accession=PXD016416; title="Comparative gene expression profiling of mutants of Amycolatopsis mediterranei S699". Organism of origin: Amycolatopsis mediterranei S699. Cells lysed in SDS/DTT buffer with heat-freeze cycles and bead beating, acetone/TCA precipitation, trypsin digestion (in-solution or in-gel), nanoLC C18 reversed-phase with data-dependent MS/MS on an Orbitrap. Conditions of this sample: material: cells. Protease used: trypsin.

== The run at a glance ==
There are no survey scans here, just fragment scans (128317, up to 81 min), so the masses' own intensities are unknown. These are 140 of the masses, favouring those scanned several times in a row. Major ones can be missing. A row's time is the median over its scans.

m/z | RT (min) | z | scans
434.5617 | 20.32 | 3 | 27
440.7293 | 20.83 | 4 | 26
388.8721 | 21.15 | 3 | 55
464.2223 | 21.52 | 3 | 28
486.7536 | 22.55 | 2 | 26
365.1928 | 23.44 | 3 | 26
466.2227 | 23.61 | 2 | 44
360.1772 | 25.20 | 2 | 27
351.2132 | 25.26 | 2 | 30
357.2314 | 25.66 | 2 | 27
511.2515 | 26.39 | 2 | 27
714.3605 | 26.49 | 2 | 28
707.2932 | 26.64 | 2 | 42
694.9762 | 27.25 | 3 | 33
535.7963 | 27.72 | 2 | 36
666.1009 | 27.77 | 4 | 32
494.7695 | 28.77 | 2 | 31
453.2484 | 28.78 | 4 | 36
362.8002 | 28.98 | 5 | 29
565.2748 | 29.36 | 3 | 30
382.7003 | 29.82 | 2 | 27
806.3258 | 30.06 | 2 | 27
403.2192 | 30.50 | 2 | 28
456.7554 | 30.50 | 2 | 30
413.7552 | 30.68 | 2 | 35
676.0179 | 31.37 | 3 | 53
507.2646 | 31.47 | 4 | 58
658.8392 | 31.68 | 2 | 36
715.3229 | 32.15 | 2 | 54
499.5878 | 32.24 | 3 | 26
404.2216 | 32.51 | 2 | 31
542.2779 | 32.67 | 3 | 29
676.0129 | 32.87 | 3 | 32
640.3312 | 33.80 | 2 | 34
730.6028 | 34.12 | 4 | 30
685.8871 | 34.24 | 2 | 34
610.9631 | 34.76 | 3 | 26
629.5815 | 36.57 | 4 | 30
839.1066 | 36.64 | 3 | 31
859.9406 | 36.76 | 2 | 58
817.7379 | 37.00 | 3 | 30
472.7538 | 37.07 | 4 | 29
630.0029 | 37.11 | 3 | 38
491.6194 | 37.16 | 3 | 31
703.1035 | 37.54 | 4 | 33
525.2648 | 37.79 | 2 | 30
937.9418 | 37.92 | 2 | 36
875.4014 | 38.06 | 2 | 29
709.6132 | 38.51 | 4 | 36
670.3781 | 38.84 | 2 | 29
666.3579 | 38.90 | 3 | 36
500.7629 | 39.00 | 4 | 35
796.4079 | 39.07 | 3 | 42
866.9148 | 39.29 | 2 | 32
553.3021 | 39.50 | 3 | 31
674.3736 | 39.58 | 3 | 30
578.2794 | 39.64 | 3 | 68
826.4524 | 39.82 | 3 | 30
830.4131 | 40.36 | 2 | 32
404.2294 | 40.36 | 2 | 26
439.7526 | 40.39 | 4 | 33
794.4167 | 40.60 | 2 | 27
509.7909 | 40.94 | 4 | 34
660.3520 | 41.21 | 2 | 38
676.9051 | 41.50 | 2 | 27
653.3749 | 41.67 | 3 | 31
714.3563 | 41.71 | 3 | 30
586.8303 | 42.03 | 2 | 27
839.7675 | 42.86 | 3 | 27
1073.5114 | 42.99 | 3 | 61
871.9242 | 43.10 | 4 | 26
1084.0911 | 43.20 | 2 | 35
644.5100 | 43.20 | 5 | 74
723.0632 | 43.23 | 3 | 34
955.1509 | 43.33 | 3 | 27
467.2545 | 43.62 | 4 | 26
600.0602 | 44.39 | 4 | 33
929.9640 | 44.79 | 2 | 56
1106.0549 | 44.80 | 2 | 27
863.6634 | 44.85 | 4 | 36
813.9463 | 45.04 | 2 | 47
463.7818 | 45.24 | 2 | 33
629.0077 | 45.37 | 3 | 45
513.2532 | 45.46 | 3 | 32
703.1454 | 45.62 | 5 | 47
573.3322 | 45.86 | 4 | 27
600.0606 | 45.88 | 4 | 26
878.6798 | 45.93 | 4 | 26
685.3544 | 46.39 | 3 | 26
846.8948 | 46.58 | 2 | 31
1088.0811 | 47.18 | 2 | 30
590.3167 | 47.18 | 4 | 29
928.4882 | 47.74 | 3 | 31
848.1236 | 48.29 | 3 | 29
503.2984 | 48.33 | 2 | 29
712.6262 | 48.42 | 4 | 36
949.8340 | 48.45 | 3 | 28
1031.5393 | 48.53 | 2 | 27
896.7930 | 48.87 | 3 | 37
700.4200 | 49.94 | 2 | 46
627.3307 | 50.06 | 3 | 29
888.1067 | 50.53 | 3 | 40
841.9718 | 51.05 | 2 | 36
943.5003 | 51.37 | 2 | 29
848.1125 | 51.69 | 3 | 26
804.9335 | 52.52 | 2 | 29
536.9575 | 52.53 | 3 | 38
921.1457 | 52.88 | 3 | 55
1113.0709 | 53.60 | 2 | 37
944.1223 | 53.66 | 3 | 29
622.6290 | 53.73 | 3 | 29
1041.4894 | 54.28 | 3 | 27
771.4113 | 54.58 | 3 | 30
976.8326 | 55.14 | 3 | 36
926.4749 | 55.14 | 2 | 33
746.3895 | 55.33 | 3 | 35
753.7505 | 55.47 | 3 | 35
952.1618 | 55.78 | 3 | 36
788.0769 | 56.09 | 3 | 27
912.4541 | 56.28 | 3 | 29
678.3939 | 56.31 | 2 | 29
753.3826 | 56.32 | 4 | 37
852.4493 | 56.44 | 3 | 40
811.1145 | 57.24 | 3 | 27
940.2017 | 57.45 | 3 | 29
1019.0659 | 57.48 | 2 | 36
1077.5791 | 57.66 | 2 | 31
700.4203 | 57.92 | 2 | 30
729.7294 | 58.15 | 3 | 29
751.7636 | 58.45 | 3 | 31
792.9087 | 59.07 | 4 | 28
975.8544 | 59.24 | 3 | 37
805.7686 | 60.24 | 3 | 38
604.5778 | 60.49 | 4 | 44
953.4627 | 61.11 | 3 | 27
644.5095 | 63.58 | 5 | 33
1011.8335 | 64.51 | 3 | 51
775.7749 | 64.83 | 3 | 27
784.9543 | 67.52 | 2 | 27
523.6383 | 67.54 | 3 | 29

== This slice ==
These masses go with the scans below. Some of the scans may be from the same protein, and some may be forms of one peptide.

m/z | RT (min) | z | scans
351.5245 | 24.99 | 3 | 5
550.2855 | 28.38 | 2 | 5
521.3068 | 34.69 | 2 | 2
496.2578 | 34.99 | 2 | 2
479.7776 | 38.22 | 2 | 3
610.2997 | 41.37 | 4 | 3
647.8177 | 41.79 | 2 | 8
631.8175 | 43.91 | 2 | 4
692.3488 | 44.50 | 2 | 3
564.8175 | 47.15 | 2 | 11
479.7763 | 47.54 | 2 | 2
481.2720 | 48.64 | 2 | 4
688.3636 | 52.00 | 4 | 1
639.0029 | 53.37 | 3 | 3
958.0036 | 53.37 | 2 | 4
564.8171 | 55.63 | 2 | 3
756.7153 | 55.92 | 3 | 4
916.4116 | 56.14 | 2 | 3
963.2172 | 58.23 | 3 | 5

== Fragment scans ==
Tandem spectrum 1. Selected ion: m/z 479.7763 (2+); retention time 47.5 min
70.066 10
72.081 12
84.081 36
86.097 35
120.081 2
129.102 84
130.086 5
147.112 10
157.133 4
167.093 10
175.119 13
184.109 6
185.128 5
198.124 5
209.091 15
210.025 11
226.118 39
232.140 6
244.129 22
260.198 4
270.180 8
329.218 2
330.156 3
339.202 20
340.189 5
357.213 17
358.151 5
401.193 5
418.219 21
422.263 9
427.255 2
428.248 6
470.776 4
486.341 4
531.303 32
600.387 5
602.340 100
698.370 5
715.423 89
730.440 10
Ion assignments: 175.119 is y1 +R | 232.140 is y2 +G | 418.219 is y3 +W | 531.303 is y4 +L | 602.340 is y5 +A | 715.423 is y6 +L | 422.263 is y7(2+) +K | 244.129 is b2 +DK | 357.213 is b3 +L | 428.248 is b4 +A | 401.193 is y3-NH3 | 226.118 is b2-H2O | 339.202 is b3-H2O | 340.189 is b3-NH3 | 329.218 is a3 | 157.133 is int LA-CO | 185.128 is int LA | 84.081 is imm K-NH3 | 86.097 is imm L/I
Proposed sequence: DKLALWGR, confident, 99%
Source protein: Ferritin-like domain-containing protein (RAM_05635, A0A9R0NS51)

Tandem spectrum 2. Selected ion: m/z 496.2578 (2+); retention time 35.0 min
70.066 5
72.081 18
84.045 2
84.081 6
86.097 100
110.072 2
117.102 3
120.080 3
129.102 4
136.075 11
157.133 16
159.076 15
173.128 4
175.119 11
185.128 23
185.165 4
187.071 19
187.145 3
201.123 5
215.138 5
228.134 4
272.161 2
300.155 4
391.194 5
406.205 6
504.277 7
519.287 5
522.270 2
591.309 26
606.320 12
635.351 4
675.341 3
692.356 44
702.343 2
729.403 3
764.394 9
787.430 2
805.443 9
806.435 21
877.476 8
Ion assignments: 175.119 is y1 +R | 391.194 is y3 +SE | 504.277 is y4 +L | 591.309 is y5 +S | 692.356 is y6 +T | 805.443 is y7 +L | 187.071 is b2 +DA | 300.155 is b3 +L | 787.430 is y7-H2O | 159.076 is a2 | 272.161 is a3 | 157.133 is int AL-CO | 173.128 is int SL-CO | 185.128 is int AL | 187.145 is int LT-CO | 201.123 is int SL | 215.138 is int LT | 84.045 is imm E-H2O | 86.097 is imm L/I
Proposed sequence: DALTSLSER, confident, 99%
Source protein: Anti-anti-sigma factor (RAM_15530, A0A9R0U8B9)

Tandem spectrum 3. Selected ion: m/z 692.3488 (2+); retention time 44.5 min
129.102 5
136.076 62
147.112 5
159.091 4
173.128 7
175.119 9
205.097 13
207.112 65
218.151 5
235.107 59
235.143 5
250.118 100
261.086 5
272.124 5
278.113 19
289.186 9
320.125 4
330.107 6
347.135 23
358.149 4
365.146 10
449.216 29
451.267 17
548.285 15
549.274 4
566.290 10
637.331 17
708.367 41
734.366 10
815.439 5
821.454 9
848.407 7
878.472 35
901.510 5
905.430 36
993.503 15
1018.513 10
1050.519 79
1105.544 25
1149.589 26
Ion assignments: 175.119 is y1 +R | 451.267 is y3 +LY | 566.290 is y4 +D | 637.331 is y5 +A | 708.367 is y6 +A | 821.454 is y7 +L | 878.472 is y8 +G | 993.503 is y9 +D | 1050.519 is y10 +G | 1149.589 is y11 +V | 235.107 is b2 +AY | 548.285 is y4-H2O | 207.112 is a2 | 272.124 is int VGD | 136.076 is imm Y
Proposed sequence: AYVGDGLAADLYR, confident, 99%
Source protein: Ferritin-like domain-containing protein (RAM_05635, A0A9R0NS51)

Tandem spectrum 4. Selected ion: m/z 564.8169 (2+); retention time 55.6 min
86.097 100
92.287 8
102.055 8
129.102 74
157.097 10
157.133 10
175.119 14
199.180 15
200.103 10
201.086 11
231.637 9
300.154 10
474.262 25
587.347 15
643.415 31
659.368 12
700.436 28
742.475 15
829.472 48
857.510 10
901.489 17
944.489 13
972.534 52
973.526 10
Ion assignments: 175.119 is y1 +R | 474.262 is y4 +DAL | 587.347 is y5 +L | 700.436 is y6 +L | 829.472 is y7 +E | 201.086 is b2 +EA | 300.154 is b3 +V | 102.055 is a1 | 86.097 is imm L/I
Proposed sequence: EAVELLDALR, confident, 99%
Source protein: Anti-anti-sigma factor (RAM_15530, A0A9R0U8B9)

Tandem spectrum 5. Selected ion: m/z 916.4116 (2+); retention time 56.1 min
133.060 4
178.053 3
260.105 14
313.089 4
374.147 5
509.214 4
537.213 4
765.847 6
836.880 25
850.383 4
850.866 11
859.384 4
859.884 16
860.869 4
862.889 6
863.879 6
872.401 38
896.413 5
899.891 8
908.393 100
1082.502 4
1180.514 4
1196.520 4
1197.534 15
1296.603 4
Ion assignments: none made
Proposed sequence: unknown

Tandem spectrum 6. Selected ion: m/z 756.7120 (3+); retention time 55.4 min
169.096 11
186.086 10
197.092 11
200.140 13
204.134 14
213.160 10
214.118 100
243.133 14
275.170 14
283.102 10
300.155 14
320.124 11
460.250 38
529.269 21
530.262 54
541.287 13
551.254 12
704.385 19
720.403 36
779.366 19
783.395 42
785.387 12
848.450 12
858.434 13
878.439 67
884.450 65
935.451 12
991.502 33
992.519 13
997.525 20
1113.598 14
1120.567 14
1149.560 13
Ion assignments: none made
Proposed sequence: not identified

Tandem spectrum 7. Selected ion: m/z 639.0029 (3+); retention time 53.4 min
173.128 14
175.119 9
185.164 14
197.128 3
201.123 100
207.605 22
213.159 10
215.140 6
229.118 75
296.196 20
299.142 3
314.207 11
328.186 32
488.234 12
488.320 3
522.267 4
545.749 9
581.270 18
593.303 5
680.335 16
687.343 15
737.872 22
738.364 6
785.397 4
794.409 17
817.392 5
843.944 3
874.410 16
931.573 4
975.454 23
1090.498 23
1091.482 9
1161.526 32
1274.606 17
Ion assignments: 175.119 is y1 +R | 522.267 is y4 +FAE | 593.303 is y5 +A | 680.335 is y6 +S | 817.392 is y7 +H | 874.410 is y8 +G | 975.454 is y9 +T | 488.234 is y9(2+) | 1090.498 is y10 +D | 545.749 is y10(2+) | 1161.526 is y11 +A | 581.270 is y11(2+) | 1274.606 is y12 +L | 687.343 is y13(2+) +V | 737.872 is y14(2+) +T | 794.409 is y15(2+) +L | 843.944 is y16(2+) +V | 229.118 is b2 +DL | 328.186 is b3 +V | 785.397 is y15-H2O(2+) | 201.123 is a2 | 185.164 is int LV-CO | 197.128 is int LT-H2O | 213.159 is int LV | 215.140 is int LT | 296.196 is int VLT-H2O | 314.207 is int VLT
Proposed sequence: DLVLTVLADTGHSAFAER, confident, 99%
Source protein: Ferritin-like domain-containing protein (RAM_05635, A0A9R0NS51)

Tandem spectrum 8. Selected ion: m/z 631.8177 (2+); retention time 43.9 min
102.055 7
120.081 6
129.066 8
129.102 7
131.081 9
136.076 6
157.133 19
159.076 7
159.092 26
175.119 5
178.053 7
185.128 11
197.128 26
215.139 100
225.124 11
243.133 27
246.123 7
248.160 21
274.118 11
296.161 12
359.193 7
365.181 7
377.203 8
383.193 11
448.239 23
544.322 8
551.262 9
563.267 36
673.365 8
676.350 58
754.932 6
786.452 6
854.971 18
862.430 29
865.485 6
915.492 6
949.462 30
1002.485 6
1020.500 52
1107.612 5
Ion assignments: 248.160 is y2 +TK | 377.203 is y3 +E | 448.239 is y4 +A | 563.267 is y5 +D | 676.350 is y6 +L | 862.430 is y7 +W | 949.462 is y8 +S | 1020.500 is y9 +A | 243.133 is b2 +EI | 129.102 is y1-H2O | 359.193 is y3-H2O | 1002.485 is y9-H2O | 225.124 is b2-H2O | 296.161 is b3-H2O | 383.193 is b4-H2O | 102.055 is a1 | 215.139 is a2 | 131.081 is int AS-CO | 159.076 is int AS | 246.123 is int SW-CO | 274.118 is int SW | 159.092 is imm W
Proposed sequence: EIASWLDAETK, confident, 99%
Source protein: Ferritin-like domain-containing protein (RAM_05635, A0A9R0NS51)
Probably co-isolated: ALAEGRPAVLEIELQGAR (3+), giving 175.119 is y1 | 185.128 is b2 | 544.322 is y5 | 673.365 is y6 | 865.485 is b9 | 915.492 is y8 | 1107.612 is b11

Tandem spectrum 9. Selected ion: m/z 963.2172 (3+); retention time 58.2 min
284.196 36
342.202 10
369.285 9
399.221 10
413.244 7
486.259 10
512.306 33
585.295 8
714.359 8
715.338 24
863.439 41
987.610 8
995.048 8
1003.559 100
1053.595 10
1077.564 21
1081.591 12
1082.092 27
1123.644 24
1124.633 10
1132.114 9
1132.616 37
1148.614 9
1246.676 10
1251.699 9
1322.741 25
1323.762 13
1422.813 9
Ion assignments: 1123.644 is y10 | 1251.699 is y11 +Q | 1322.741 is y12 +A | 1003.559 is y19(2+) | 1081.591 is y21(2+) +GV | 1132.114 is y22(2+) +T | 284.196 is b3 +VAI | 512.306 is b5 +ID | 995.048 is y19-NH3(2+) | 342.202 is int IID | 1082.092 is y21(2+) iso1
Proposed sequence: VAIIDITGVPTVDTAVAQHLLQTVSAVR, fairly confident, 90%
Source protein: Anti-anti-sigma factor (RAM_15530, A0A9R0U8B9)

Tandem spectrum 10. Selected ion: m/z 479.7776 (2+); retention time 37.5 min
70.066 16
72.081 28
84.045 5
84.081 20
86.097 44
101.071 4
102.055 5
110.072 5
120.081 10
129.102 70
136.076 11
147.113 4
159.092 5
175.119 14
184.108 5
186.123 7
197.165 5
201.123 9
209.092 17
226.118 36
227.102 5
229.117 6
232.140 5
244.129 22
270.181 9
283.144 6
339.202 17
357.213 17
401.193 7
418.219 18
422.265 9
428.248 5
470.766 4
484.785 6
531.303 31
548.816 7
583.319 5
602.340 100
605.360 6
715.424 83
Same precursor as scan 1, but 10 min earlier. Recurring here: scan 1's b4, y1, y2, y3, y4, y5, y6 and y7(2+).
Ion assignments: 175.119 is y1 +R | 232.140 is y2 +G | 418.219 is y3 +W | 531.303 is y4 +L | 602.340 is y5 +A | 715.424 is y6 +L | 422.265 is y7(2+) +K | 244.129 is b2 +DK | 357.213 is b3 +L | 428.248 is b4 +A | 401.193 is y3-NH3 | 226.118 is b2-H2O | 227.102 is b2-NH3 | 339.202 is b3-H2O | 84.081 is imm K-NH3 | 86.097 is imm L/I | 159.092 is imm W
Proposed sequence: DKLALWGR, confident, 99%
Source protein: Ferritin-like domain-containing protein (RAM_05635, A0A9R0NS51)

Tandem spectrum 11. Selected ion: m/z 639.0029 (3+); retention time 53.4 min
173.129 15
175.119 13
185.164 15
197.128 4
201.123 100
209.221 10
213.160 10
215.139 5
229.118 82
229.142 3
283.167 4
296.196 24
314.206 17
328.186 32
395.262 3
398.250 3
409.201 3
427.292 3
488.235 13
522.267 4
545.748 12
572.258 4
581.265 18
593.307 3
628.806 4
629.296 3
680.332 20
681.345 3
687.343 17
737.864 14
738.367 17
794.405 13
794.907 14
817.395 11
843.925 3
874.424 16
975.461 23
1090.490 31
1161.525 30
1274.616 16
The same precursor as scan 7 and at about the same time. The peaks in common include scan 7's y10, y10(2+), y11, y11(2+), y12, y13(2+), y14(2+) and y15(2+).
Ion assignments: 175.119 is y1 +R | 522.267 is y4 +FAE | 593.307 is y5 +A | 680.332 is y6 +S | 817.395 is y7 +H | 409.201 is y7(2+) | 874.424 is y8 +G | 975.461 is y9 +T | 488.235 is y9(2+) | 1090.490 is y10 +D | 545.748 is y10(2+) | 1161.525 is y11 +A | 581.265 is y11(2+) | 1274.616 is y12 +L | 687.343 is y13(2+) +V | 737.864 is y14(2+) +T | 794.405 is y15(2+) +L | 229.118 is b2 +DL | 328.186 is b3 +V | 572.258 is y11-H2O(2+) | 628.806 is y12-H2O(2+) | 629.296 is y12-NH3(2+) | 201.123 is a2 | 185.164 is int LV-CO | 197.128 is int LT-H2O | 213.160 is int LV | 215.139 is int LT | 296.196 is int VLT-H2O | 314.206 is int VLT | 427.292 is int LVLT | 738.367 is y14(2+) iso1 | 794.907 is y15(2+) iso1
Proposed sequence: DLVLTVLADTGHSAFAER, confident, 99%
Source protein: Ferritin-like domain-containing protein (RAM_05635, A0A9R0NS51)

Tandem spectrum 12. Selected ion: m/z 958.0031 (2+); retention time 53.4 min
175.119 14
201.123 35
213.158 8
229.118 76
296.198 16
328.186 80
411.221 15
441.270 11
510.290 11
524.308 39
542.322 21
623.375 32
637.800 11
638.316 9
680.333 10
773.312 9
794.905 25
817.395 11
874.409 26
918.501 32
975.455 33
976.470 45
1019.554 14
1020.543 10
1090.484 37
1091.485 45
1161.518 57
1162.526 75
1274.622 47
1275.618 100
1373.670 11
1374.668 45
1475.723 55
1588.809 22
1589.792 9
Same neutral mass as scan 7, at another charge and at about the same time. Shared peaks include scan 7's y1, y6, y7, y8, y9, y10, y11 and y12.
Ion assignments: 175.119 is y1 +R | 680.333 is y6 | 817.395 is y7 +H | 874.409 is y8 +G | 975.455 is y9 +T | 1090.484 is y10 +D | 1161.518 is y11 +A | 1274.622 is y12 +L | 637.800 is y12(2+) | 1373.670 is y13 +V | 229.118 is b2 +DL | 328.186 is b3 +V | 441.270 is b4 +L | 542.322 is b5 +T | 524.308 is b5-H2O | 623.375 is b6-H2O | 201.123 is a2 | 213.158 is int LV | 1091.485 is y10 iso1 | 1162.526 is y11 iso1
Proposed sequence: DLVLTVLADTGHSAFAER, confident, 99%
Source protein: Ferritin-like domain-containing protein (RAM_05635, A0A9R0NS51)

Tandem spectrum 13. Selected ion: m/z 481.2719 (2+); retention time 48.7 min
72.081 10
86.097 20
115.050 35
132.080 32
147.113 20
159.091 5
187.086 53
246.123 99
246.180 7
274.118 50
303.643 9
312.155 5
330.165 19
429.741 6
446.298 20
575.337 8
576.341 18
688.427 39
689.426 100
Ion assignments: 147.113 is y1 +K | 246.180 is y2 +V | 446.298 is y4 +SL | 575.337 is y5 +E | 688.427 is y6 +L | 274.118 is b2 +SW | 246.123 is a2 | 312.155 is int LES-H2O | 330.165 is int LES | 72.081 is imm V | 86.097 is imm L/I | 159.091 is imm W
Proposed sequence: SWLESLVK, confident, 99%
Source protein: Ferritin-like domain-containing protein (RAM_05635, A0A9R0NS51)

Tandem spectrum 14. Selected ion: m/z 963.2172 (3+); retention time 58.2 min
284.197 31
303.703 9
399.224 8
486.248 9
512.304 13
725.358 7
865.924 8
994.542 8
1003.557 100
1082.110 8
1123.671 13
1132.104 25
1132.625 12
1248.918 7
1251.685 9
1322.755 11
The same precursor as scan 9 and at about the same time. Shared peaks include that scan's b3, b5, y12, y19(2+) and y22(2+).
Ion assignments: 1123.671 is y10 | 1322.755 is y12 +AQ | 1003.557 is y19(2+) | 1132.104 is y22(2+) +TGV | 284.197 is b3 +VAI | 512.304 is b5 +ID | 994.542 is y19-H2O(2+)
Proposed sequence: VAIIDITGVPTVDTAVAQHLLQTVSAVR, tentative, 60%
Source protein: Anti-anti-sigma factor (RAM_15530, A0A9R0U8B9), if the peptide is right

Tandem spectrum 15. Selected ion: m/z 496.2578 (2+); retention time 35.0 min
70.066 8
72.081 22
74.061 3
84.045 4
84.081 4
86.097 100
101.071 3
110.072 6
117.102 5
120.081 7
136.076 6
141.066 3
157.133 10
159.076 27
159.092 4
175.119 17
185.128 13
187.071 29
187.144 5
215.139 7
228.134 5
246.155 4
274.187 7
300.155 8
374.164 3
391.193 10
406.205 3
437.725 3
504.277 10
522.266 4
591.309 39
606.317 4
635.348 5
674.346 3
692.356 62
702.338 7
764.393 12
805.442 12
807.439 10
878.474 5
The same precursor as scan 2 and at about the same time. The peaks in common include that scan's b2, b3, y1, y3, y4, y5, y6 and y7.
Ion assignments: 175.119 is y1 +R | 391.193 is y3 +SE | 504.277 is y4 +L | 591.309 is y5 +S | 692.356 is y6 +T | 805.442 is y7 +L | 187.071 is b2 +DA | 300.155 is b3 +L | 374.164 is y3-NH3 | 674.346 is y6-H2O | 159.076 is a2 | 157.133 is int AL-CO | 185.128 is int AL | 187.144 is int LT-CO | 215.139 is int LT | 74.061 is imm T | 84.045 is imm E-H2O | 86.097 is imm L/I
Proposed sequence: DALTSLSER, confident, 99%
Source protein: Anti-anti-sigma factor (RAM_15530, A0A9R0U8B9)

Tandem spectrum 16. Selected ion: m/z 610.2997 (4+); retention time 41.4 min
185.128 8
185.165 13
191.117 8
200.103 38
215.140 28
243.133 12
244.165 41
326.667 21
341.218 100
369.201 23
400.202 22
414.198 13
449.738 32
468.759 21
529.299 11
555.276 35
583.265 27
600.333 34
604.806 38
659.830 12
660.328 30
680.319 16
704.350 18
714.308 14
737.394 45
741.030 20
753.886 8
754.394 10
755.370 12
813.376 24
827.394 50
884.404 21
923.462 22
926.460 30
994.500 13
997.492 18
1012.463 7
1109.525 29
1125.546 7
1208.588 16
Ion assignments: 244.165 is y2 +PK | 341.218 is y3 +P | 529.299 is y5 +ST | 600.333 is y6 +A | 737.394 is y7 +H | 369.201 is y7(2+) | 923.462 is y8 +W | 994.500 is y9 +A | 1109.525 is y10 +D | 555.276 is y10(2+) | 1208.588 is y11 +V | 604.806 is y11(2+) | 704.350 is y13(2+) +AQ | 753.886 is y14(2+) +V | 243.133 is b2 +IE | 659.830 is y12-H2O(2+) | 660.328 is y12-NH3(2+) | 215.140 is a2 | 200.103 is int AQ | 414.198 is int AQVD | 754.394 is y14(2+) iso1
Proposed sequence: IED[+57.0215]AMAPFVAQVDAWHASTPPK, tentative, 45%; IEDAM[+57.0215]APFVAQVDAWHASTPPK, doubtful, 15%
Positional isomers that this scan does not fully resolve.
Source protein: Ferritin-like domain-containing protein (RAM_05635, A0A9R0NS51), if the peptide is right

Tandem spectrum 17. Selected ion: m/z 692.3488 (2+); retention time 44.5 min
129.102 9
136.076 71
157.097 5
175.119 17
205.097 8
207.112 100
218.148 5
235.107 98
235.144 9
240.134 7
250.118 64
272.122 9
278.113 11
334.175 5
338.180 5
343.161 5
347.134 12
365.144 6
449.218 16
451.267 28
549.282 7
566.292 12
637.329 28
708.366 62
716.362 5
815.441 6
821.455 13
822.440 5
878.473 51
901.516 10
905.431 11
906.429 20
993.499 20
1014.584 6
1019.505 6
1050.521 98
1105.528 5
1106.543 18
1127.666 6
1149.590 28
Same precursor as scan 3 and at about the same time. Shared peaks include scan 3's y4, y5, y6, y7, y8, y9, y10 and y11.
Ion assignments: 175.119 is y1 +R | 338.180 is y2 +Y | 451.267 is y3 +L | 566.292 is y4 +D | 637.329 is y5 +A | 708.366 is y6 +A | 821.455 is y7 +L | 878.473 is y8 +G | 993.499 is y9 +D | 1050.521 is y10 +G | 1149.590 is y11 +V | 235.107 is b2 +AY | 334.175 is b3 +V | 207.112 is a2 | 129.102 is int VG-CO | 157.097 is int VG | 272.122 is int VGD | 343.161 is int GDGL | 136.076 is imm Y
Proposed sequence: AYVGDGLAADLYR, confident, 99%
Source protein: Ferritin-like domain-containing protein (RAM_05635, A0A9R0NS51)

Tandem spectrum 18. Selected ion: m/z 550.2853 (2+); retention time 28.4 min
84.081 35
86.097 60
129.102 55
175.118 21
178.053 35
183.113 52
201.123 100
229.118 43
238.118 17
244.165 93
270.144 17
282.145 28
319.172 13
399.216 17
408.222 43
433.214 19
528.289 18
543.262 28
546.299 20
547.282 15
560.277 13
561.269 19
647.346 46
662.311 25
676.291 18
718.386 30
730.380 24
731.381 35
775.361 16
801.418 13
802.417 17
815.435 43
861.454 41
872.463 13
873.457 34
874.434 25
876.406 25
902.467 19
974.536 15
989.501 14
Ion assignments: 244.165 is y2 +PK | 229.118 is b2 +EV | 129.102 is y1-H2O | 282.145 is b3-H2O | 201.123 is a2 | 84.081 is imm K-NH3 | 86.097 is imm L/I
Proposed sequence: EVAAGIEADPK, tentative, 60%
Source protein: Ferritin-like domain-containing protein (RAM_05635, A0A9R0NS51), if the peptide is right

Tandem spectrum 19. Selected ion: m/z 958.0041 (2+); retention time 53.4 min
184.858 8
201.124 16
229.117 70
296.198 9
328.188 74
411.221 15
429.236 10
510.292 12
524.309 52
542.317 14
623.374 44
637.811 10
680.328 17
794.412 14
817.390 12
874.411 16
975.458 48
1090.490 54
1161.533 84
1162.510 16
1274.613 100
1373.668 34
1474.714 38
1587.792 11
Same precursor as scan 12 and at about the same time. Recurring here: scan 12's y7, y8, y9, y10, y11, y12, y12(2+) and y13.
Ion assignments: 680.328 is y6 | 817.390 is y7 +H | 874.411 is y8 +G | 975.458 is y9 +T | 1090.490 is y10 +D | 1161.533 is y11 +A | 1274.613 is y12 +L | 637.811 is y12(2+) | 1373.668 is y13 +V | 1474.714 is y14 +T | 1587.792 is y15 +L | 794.412 is y15(2+) | 229.117 is b2 +DL | 328.188 is b3 +V | 542.317 is b5 +LT | 524.309 is b5-H2O | 623.374 is b6-H2O | 201.124 is a2
Proposed sequence: DLVLTVLADTGHSAFAER, confident, 99%
Source protein: Ferritin-like domain-containing protein (RAM_05635, A0A9R0NS51)

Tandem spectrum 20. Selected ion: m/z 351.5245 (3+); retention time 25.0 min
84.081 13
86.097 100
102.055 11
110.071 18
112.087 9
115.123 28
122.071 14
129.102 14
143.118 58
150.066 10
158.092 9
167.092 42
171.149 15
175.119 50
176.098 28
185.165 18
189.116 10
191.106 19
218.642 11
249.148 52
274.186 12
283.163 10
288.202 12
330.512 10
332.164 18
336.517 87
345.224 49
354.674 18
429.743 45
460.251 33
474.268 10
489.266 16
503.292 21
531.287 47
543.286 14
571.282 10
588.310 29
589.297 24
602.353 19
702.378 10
Ion assignments: 175.119 is y1 +R | 274.186 is y2 +V | 345.224 is y3 +A | 571.282 is b5 | 354.674 is b6(2+) +H | 158.092 is y1-NH3 | 185.165 is a2 | 86.097 is imm L/I | 110.071 is imm H | 112.087 is imm R-NH3
Proposed sequence: IVDQDHAVR, fairly confident, 85%
Source protein: Anti-anti-sigma factor (RAM_15530, A0A9R0U8B9)

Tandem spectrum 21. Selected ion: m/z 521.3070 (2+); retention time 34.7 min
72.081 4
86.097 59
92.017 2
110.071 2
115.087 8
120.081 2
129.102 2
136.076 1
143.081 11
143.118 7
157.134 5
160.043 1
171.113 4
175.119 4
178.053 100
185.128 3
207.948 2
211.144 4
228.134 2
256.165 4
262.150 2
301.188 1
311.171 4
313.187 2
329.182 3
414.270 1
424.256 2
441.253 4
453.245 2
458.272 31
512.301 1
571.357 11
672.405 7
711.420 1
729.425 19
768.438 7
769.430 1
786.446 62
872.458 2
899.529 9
Ion assignments: 175.119 is y1 +R | 262.150 is y2 +S | 458.272 is y4 +PV | 571.357 is y5 +L | 672.405 is y6 +T | 729.425 is y7 +G | 786.446 is y8 +G | 899.529 is y9 +L | 143.081 is b2 +AA | 256.165 is b3 +L | 313.187 is b4 +G | 711.420 is y7-H2O | 768.438 is y8-H2O | 453.245 is b6-H2O | 115.087 is a2 | 512.301 is precursor-H2O(2+) | 143.118 is int LG-CO | 157.134 is int AL-CO | 171.113 is int LG | 185.128 is int AL | 211.144 is int LP | 228.134 is int LGG | 329.182 is int LGGT | 72.081 is imm V | 86.097 is imm L/I
Proposed sequence: AALGGTLPVSR, confident, 99%
Source protein: Anti-anti-sigma factor (RAM_15530, A0A9R0U8B9)

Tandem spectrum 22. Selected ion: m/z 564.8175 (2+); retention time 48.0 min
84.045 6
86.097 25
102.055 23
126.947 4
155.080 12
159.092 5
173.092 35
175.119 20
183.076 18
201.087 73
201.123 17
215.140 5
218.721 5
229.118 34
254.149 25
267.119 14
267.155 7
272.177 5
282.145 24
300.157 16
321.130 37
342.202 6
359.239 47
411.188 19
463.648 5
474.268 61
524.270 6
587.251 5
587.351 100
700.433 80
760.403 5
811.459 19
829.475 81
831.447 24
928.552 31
Same precursor as scan 4, but 8 min earlier. Shared peaks include that scan's b2, b3, y1, y4, y5, y6 and y7.
Ion assignments: 175.119 is y1 +R | 359.239 is y3 +AL | 474.268 is y4 +D | 587.351 is y5 +L | 700.433 is y6 +L | 829.475 is y7 +E | 928.552 is y8 +V | 201.087 is b2 +EA | 300.157 is b3 +V | 342.202 is y6-NH3(2+) | 811.459 is y7-H2O | 183.076 is b2-H2O | 282.145 is b3-H2O | 411.188 is b4-H2O | 524.270 is b5-H2O | 102.055 is a1 | 173.092 is a2 | 201.123 is int VE-CO | 229.118 is int VE | 84.045 is imm E-H2O | 86.097 is imm L/I
Proposed sequence: EAVELLDALR, confident, 99%
Source protein: Anti-anti-sigma factor (RAM_15530, A0A9R0U8B9)

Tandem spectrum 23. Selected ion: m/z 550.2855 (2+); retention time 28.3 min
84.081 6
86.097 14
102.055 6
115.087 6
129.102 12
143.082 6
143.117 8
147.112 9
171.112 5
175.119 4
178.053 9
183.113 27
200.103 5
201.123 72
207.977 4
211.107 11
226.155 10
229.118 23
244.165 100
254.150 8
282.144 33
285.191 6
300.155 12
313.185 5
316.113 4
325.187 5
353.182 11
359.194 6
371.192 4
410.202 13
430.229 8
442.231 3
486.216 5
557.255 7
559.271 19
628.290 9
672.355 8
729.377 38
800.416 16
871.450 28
Ion assignments: 147.112 is y1 +K | 244.165 is y2 +P | 359.194 is y3 +D | 430.229 is y4 +A | 559.271 is y5 +E | 672.355 is y6 +I | 729.377 is y7 +G | 800.416 is y8 +A | 871.450 is y9 +A | 229.118 is b2 +EV | 300.155 is b3 +A | 371.192 is b4 +A | 129.102 is y1-H2O | 226.155 is y2-H2O | 211.107 is b2-H2O | 282.144 is b3-H2O | 353.182 is b4-H2O | 410.202 is b5-H2O | 102.055 is a1 | 201.123 is a2 | 115.087 is int AA-CO | 143.082 is int AA | 143.117 is int VA-CO | 171.112 is int VA | 200.103 is int AAG | 313.185 is int AAGI | 316.113 is int EAD | 84.081 is imm K-NH3 | 86.097 is imm L/I
Proposed sequence: EVAAGIEADPK, confident, 99%
Source protein: Ferritin-like domain-containing protein (RAM_05635, A0A9R0NS51)

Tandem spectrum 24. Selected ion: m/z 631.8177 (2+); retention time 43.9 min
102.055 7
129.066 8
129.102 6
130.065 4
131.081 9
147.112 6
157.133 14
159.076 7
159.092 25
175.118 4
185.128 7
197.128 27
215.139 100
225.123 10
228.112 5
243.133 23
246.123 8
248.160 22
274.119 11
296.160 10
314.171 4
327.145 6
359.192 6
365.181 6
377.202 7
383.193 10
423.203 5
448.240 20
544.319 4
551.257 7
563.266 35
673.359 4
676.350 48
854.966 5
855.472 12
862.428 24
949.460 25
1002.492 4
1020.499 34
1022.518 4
Same precursor as scan 8 and at about the same time. The peaks in common include scan 8's y2, y3, y4, y5, y6, y7, y8 and y9.
Ion assignments: 147.112 is y1 +K | 248.160 is y2 +T | 377.202 is y3 +E | 448.240 is y4 +A | 563.266 is y5 +D | 676.350 is y6 +L | 862.428 is y7 +W | 949.460 is y8 +S | 1020.499 is y9 +A | 243.133 is b2 +EI | 314.171 is b3 +A | 129.102 is y1-H2O | 359.192 is y3-H2O | 423.203 is y7-NH3(2+) | 1002.492 is y9-H2O | 225.123 is b2-H2O | 296.160 is b3-H2O | 383.193 is b4-H2O | 102.055 is a1 | 215.139 is a2 | 131.081 is int AS-CO | 157.133 is int IA-CO | 159.076 is int AS | 185.128 is int IA | 246.123 is int SW-CO | 274.119 is int SW | 159.092 is imm W
Proposed sequence: EIASWLDAETK, confident, 99%
Source protein: Ferritin-like domain-containing protein (RAM_05635, A0A9R0NS51)

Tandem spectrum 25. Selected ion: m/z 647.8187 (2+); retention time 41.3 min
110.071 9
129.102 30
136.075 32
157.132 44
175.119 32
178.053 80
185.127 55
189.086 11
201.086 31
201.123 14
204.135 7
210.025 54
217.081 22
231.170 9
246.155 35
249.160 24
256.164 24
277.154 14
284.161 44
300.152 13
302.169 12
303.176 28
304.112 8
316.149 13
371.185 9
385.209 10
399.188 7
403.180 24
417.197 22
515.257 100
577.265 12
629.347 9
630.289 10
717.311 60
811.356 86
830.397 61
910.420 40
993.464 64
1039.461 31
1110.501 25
Ion assignments: 175.119 is y1 +R | 246.155 is y2 +A | 303.176 is y3 +G | 515.257 is y5 +PD | 630.289 is y6 +D | 717.311 is y7 +S | 830.397 is y8 +L | 993.464 is y9 +Y | 189.086 is b2 +TS | 302.169 is b3 +I | 284.161 is b3-H2O | 201.123 is int SI | 249.160 is int IY-CO | 277.154 is int IY | 316.149 is int LSD | 136.075 is imm Y
Proposed sequence: TSIYLSDPDGAR, confident, 99%
Source protein: VOC domain-containing protein (RAM_44260, A0A9R0UDP6)
Probably co-isolated: ALAEVYASEDAR (2+), giving 185.127 is b2 | 256.164 is b3 | 385.209 is b4 | 811.356 is y7 | 910.420 is y8 | 1039.461 is y9 | 1110.501 is y10

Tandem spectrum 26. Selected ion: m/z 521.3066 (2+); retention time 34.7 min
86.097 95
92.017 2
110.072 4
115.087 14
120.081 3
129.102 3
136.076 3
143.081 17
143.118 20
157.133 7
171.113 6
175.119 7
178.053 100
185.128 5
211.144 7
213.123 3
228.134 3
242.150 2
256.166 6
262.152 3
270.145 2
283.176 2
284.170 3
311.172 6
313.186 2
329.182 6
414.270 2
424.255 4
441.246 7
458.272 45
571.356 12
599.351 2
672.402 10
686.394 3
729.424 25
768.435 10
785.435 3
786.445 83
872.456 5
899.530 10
Same precursor as scan 21 and at about the same time. The peaks in common include that scan's y1, y2, y4, y5, y6, y7, y8 and y9.
Ion assignments: 175.119 is y1 +R | 262.152 is y2 +S | 458.272 is y4 +PV | 571.356 is y5 +L | 672.402 is y6 +T | 729.424 is y7 +G | 786.445 is y8 +G | 899.530 is y9 +L | 143.081 is b2 +AA | 256.166 is b3 +L | 313.186 is b4 +G | 441.246 is y4-NH3 | 768.435 is y8-H2O | 115.087 is a2 | 143.118 is int LG-CO | 157.133 is int AL-CO | 171.113 is int LG | 185.128 is int AL | 211.144 is int LP | 228.134 is int LGG | 242.150 is int ALG | 329.182 is int LGGT | 86.097 is imm L/I
Proposed sequence: AALGGTLPVSR, confident, 99%
Source protein: Anti-anti-sigma factor (RAM_15530, A0A9R0U8B9)

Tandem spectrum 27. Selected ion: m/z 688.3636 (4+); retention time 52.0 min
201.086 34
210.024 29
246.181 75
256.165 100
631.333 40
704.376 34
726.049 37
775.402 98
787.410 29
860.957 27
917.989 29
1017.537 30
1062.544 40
Ion assignments: 246.181 is y2 +VK | 631.333 is y6 | 860.957 is y16(2+) | 1017.537 is y19(2+) +AEI | 726.049 is y21(3+) +AA | 256.165 is b3 +AAL | 201.086 is int AE
Proposed sequence: AALATM[+15.9949]AAAEIGHYGLLAQHLAAQDVK, tentative, 60%
Source protein: Ferritin-like domain-containing protein (RAM_05635, A0A9R0NS51), if the peptide is right

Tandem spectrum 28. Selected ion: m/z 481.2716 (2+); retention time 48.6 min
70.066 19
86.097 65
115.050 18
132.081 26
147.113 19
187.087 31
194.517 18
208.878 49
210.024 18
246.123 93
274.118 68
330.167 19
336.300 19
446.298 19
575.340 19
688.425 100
The same precursor as scan 13 and at about the same time. Shared peaks include that scan's b2, y1, y4, y5 and y6.
Ion assignments: 147.113 is y1 +K | 446.298 is y4 +SLV | 575.340 is y5 +E | 688.425 is y6 +L | 274.118 is b2 +SW | 246.123 is a2 | 330.167 is int LES | 86.097 is imm L/I
Proposed sequence: SWLESLVK, confident, 99%
Source protein: Ferritin-like domain-containing protein (RAM_05635, A0A9R0NS51)

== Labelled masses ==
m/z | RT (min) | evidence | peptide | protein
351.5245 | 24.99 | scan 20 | IVDQDHAVR | Anti-anti-sigma factor (A0A9R0U8B9)
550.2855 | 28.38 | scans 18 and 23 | EVAAGIEADPK | Ferritin-like domain-containing protein (A0A9R0NS51)
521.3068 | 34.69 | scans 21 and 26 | AALGGTLPVSR | Anti-anti-sigma factor (A0A9R0U8B9)
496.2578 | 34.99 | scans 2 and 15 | DALTSLSER | Anti-anti-sigma factor (A0A9R0U8B9)
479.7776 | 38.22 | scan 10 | DKLALWGR | Ferritin-like domain-containing protein (A0A9R0NS51)
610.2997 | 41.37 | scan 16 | IED[+57.0215]AMAPFVAQVDAWHASTPPK (only a guess) | Ferritin-like domain-containing protein (A0A9R0NS51), if the peptide is right
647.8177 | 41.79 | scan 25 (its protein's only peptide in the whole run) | TSIYLSDPDGAR | VOC domain-containing protein (A0A9R0UDP6) (rests on one peptide)
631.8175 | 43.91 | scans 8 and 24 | EIASWLDAETK | Ferritin-like domain-containing protein (A0A9R0NS51)
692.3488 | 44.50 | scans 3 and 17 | AYVGDGLAADLYR | Ferritin-like domain-containing protein (A0A9R0NS51)
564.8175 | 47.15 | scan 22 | EAVELLDALR | Anti-anti-sigma factor (A0A9R0U8B9)
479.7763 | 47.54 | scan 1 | DKLALWGR | Ferritin-like domain-containing protein (A0A9R0NS51)
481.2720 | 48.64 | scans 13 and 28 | SWLESLVK | Ferritin-like domain-containing protein (A0A9R0NS51)
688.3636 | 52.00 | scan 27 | AALATM[+15.9949]AAAEIGHYGLLAQHLAAQDVK (uncertain) | Ferritin-like domain-containing protein (A0A9R0NS51), if the peptide is right
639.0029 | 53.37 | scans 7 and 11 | DLVLTVLADTGHSAFAER | Ferritin-like domain-containing protein (A0A9R0NS51)
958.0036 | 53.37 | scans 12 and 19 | DLVLTVLADTGHSAFAER | Ferritin-like domain-containing protein (A0A9R0NS51)
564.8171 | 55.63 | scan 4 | EAVELLDALR | Anti-anti-sigma factor (A0A9R0U8B9)
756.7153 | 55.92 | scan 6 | unlabelled | -
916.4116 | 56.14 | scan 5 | unlabelled | -
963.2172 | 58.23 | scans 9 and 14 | VAIIDITGVPTVDTAVAQHLLQTVSAVR | Anti-anti-sigma factor (A0A9R0U8B9)

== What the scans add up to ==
- Scans 1, 3, 7, 8, 10, 11, 12, 13, 17, 19, 23, 24 and 28: 6 peptides of Ferritin-like domain-containing protein (RAM_05635, A0A9R0NS51). These scans cover residues 76-136 and 139-146 of its 201 residues. Scans 16, 18 and 27 may belong here too.
- Scans 2, 4, 9, 15, 20, 21, 22 and 26: 5 peptides of Anti-anti-sigma factor (RAM_15530, A0A9R0U8B9). These scans cover residues 46-84 and 203-230 of its 287 residues. Scan 14 may belong here too.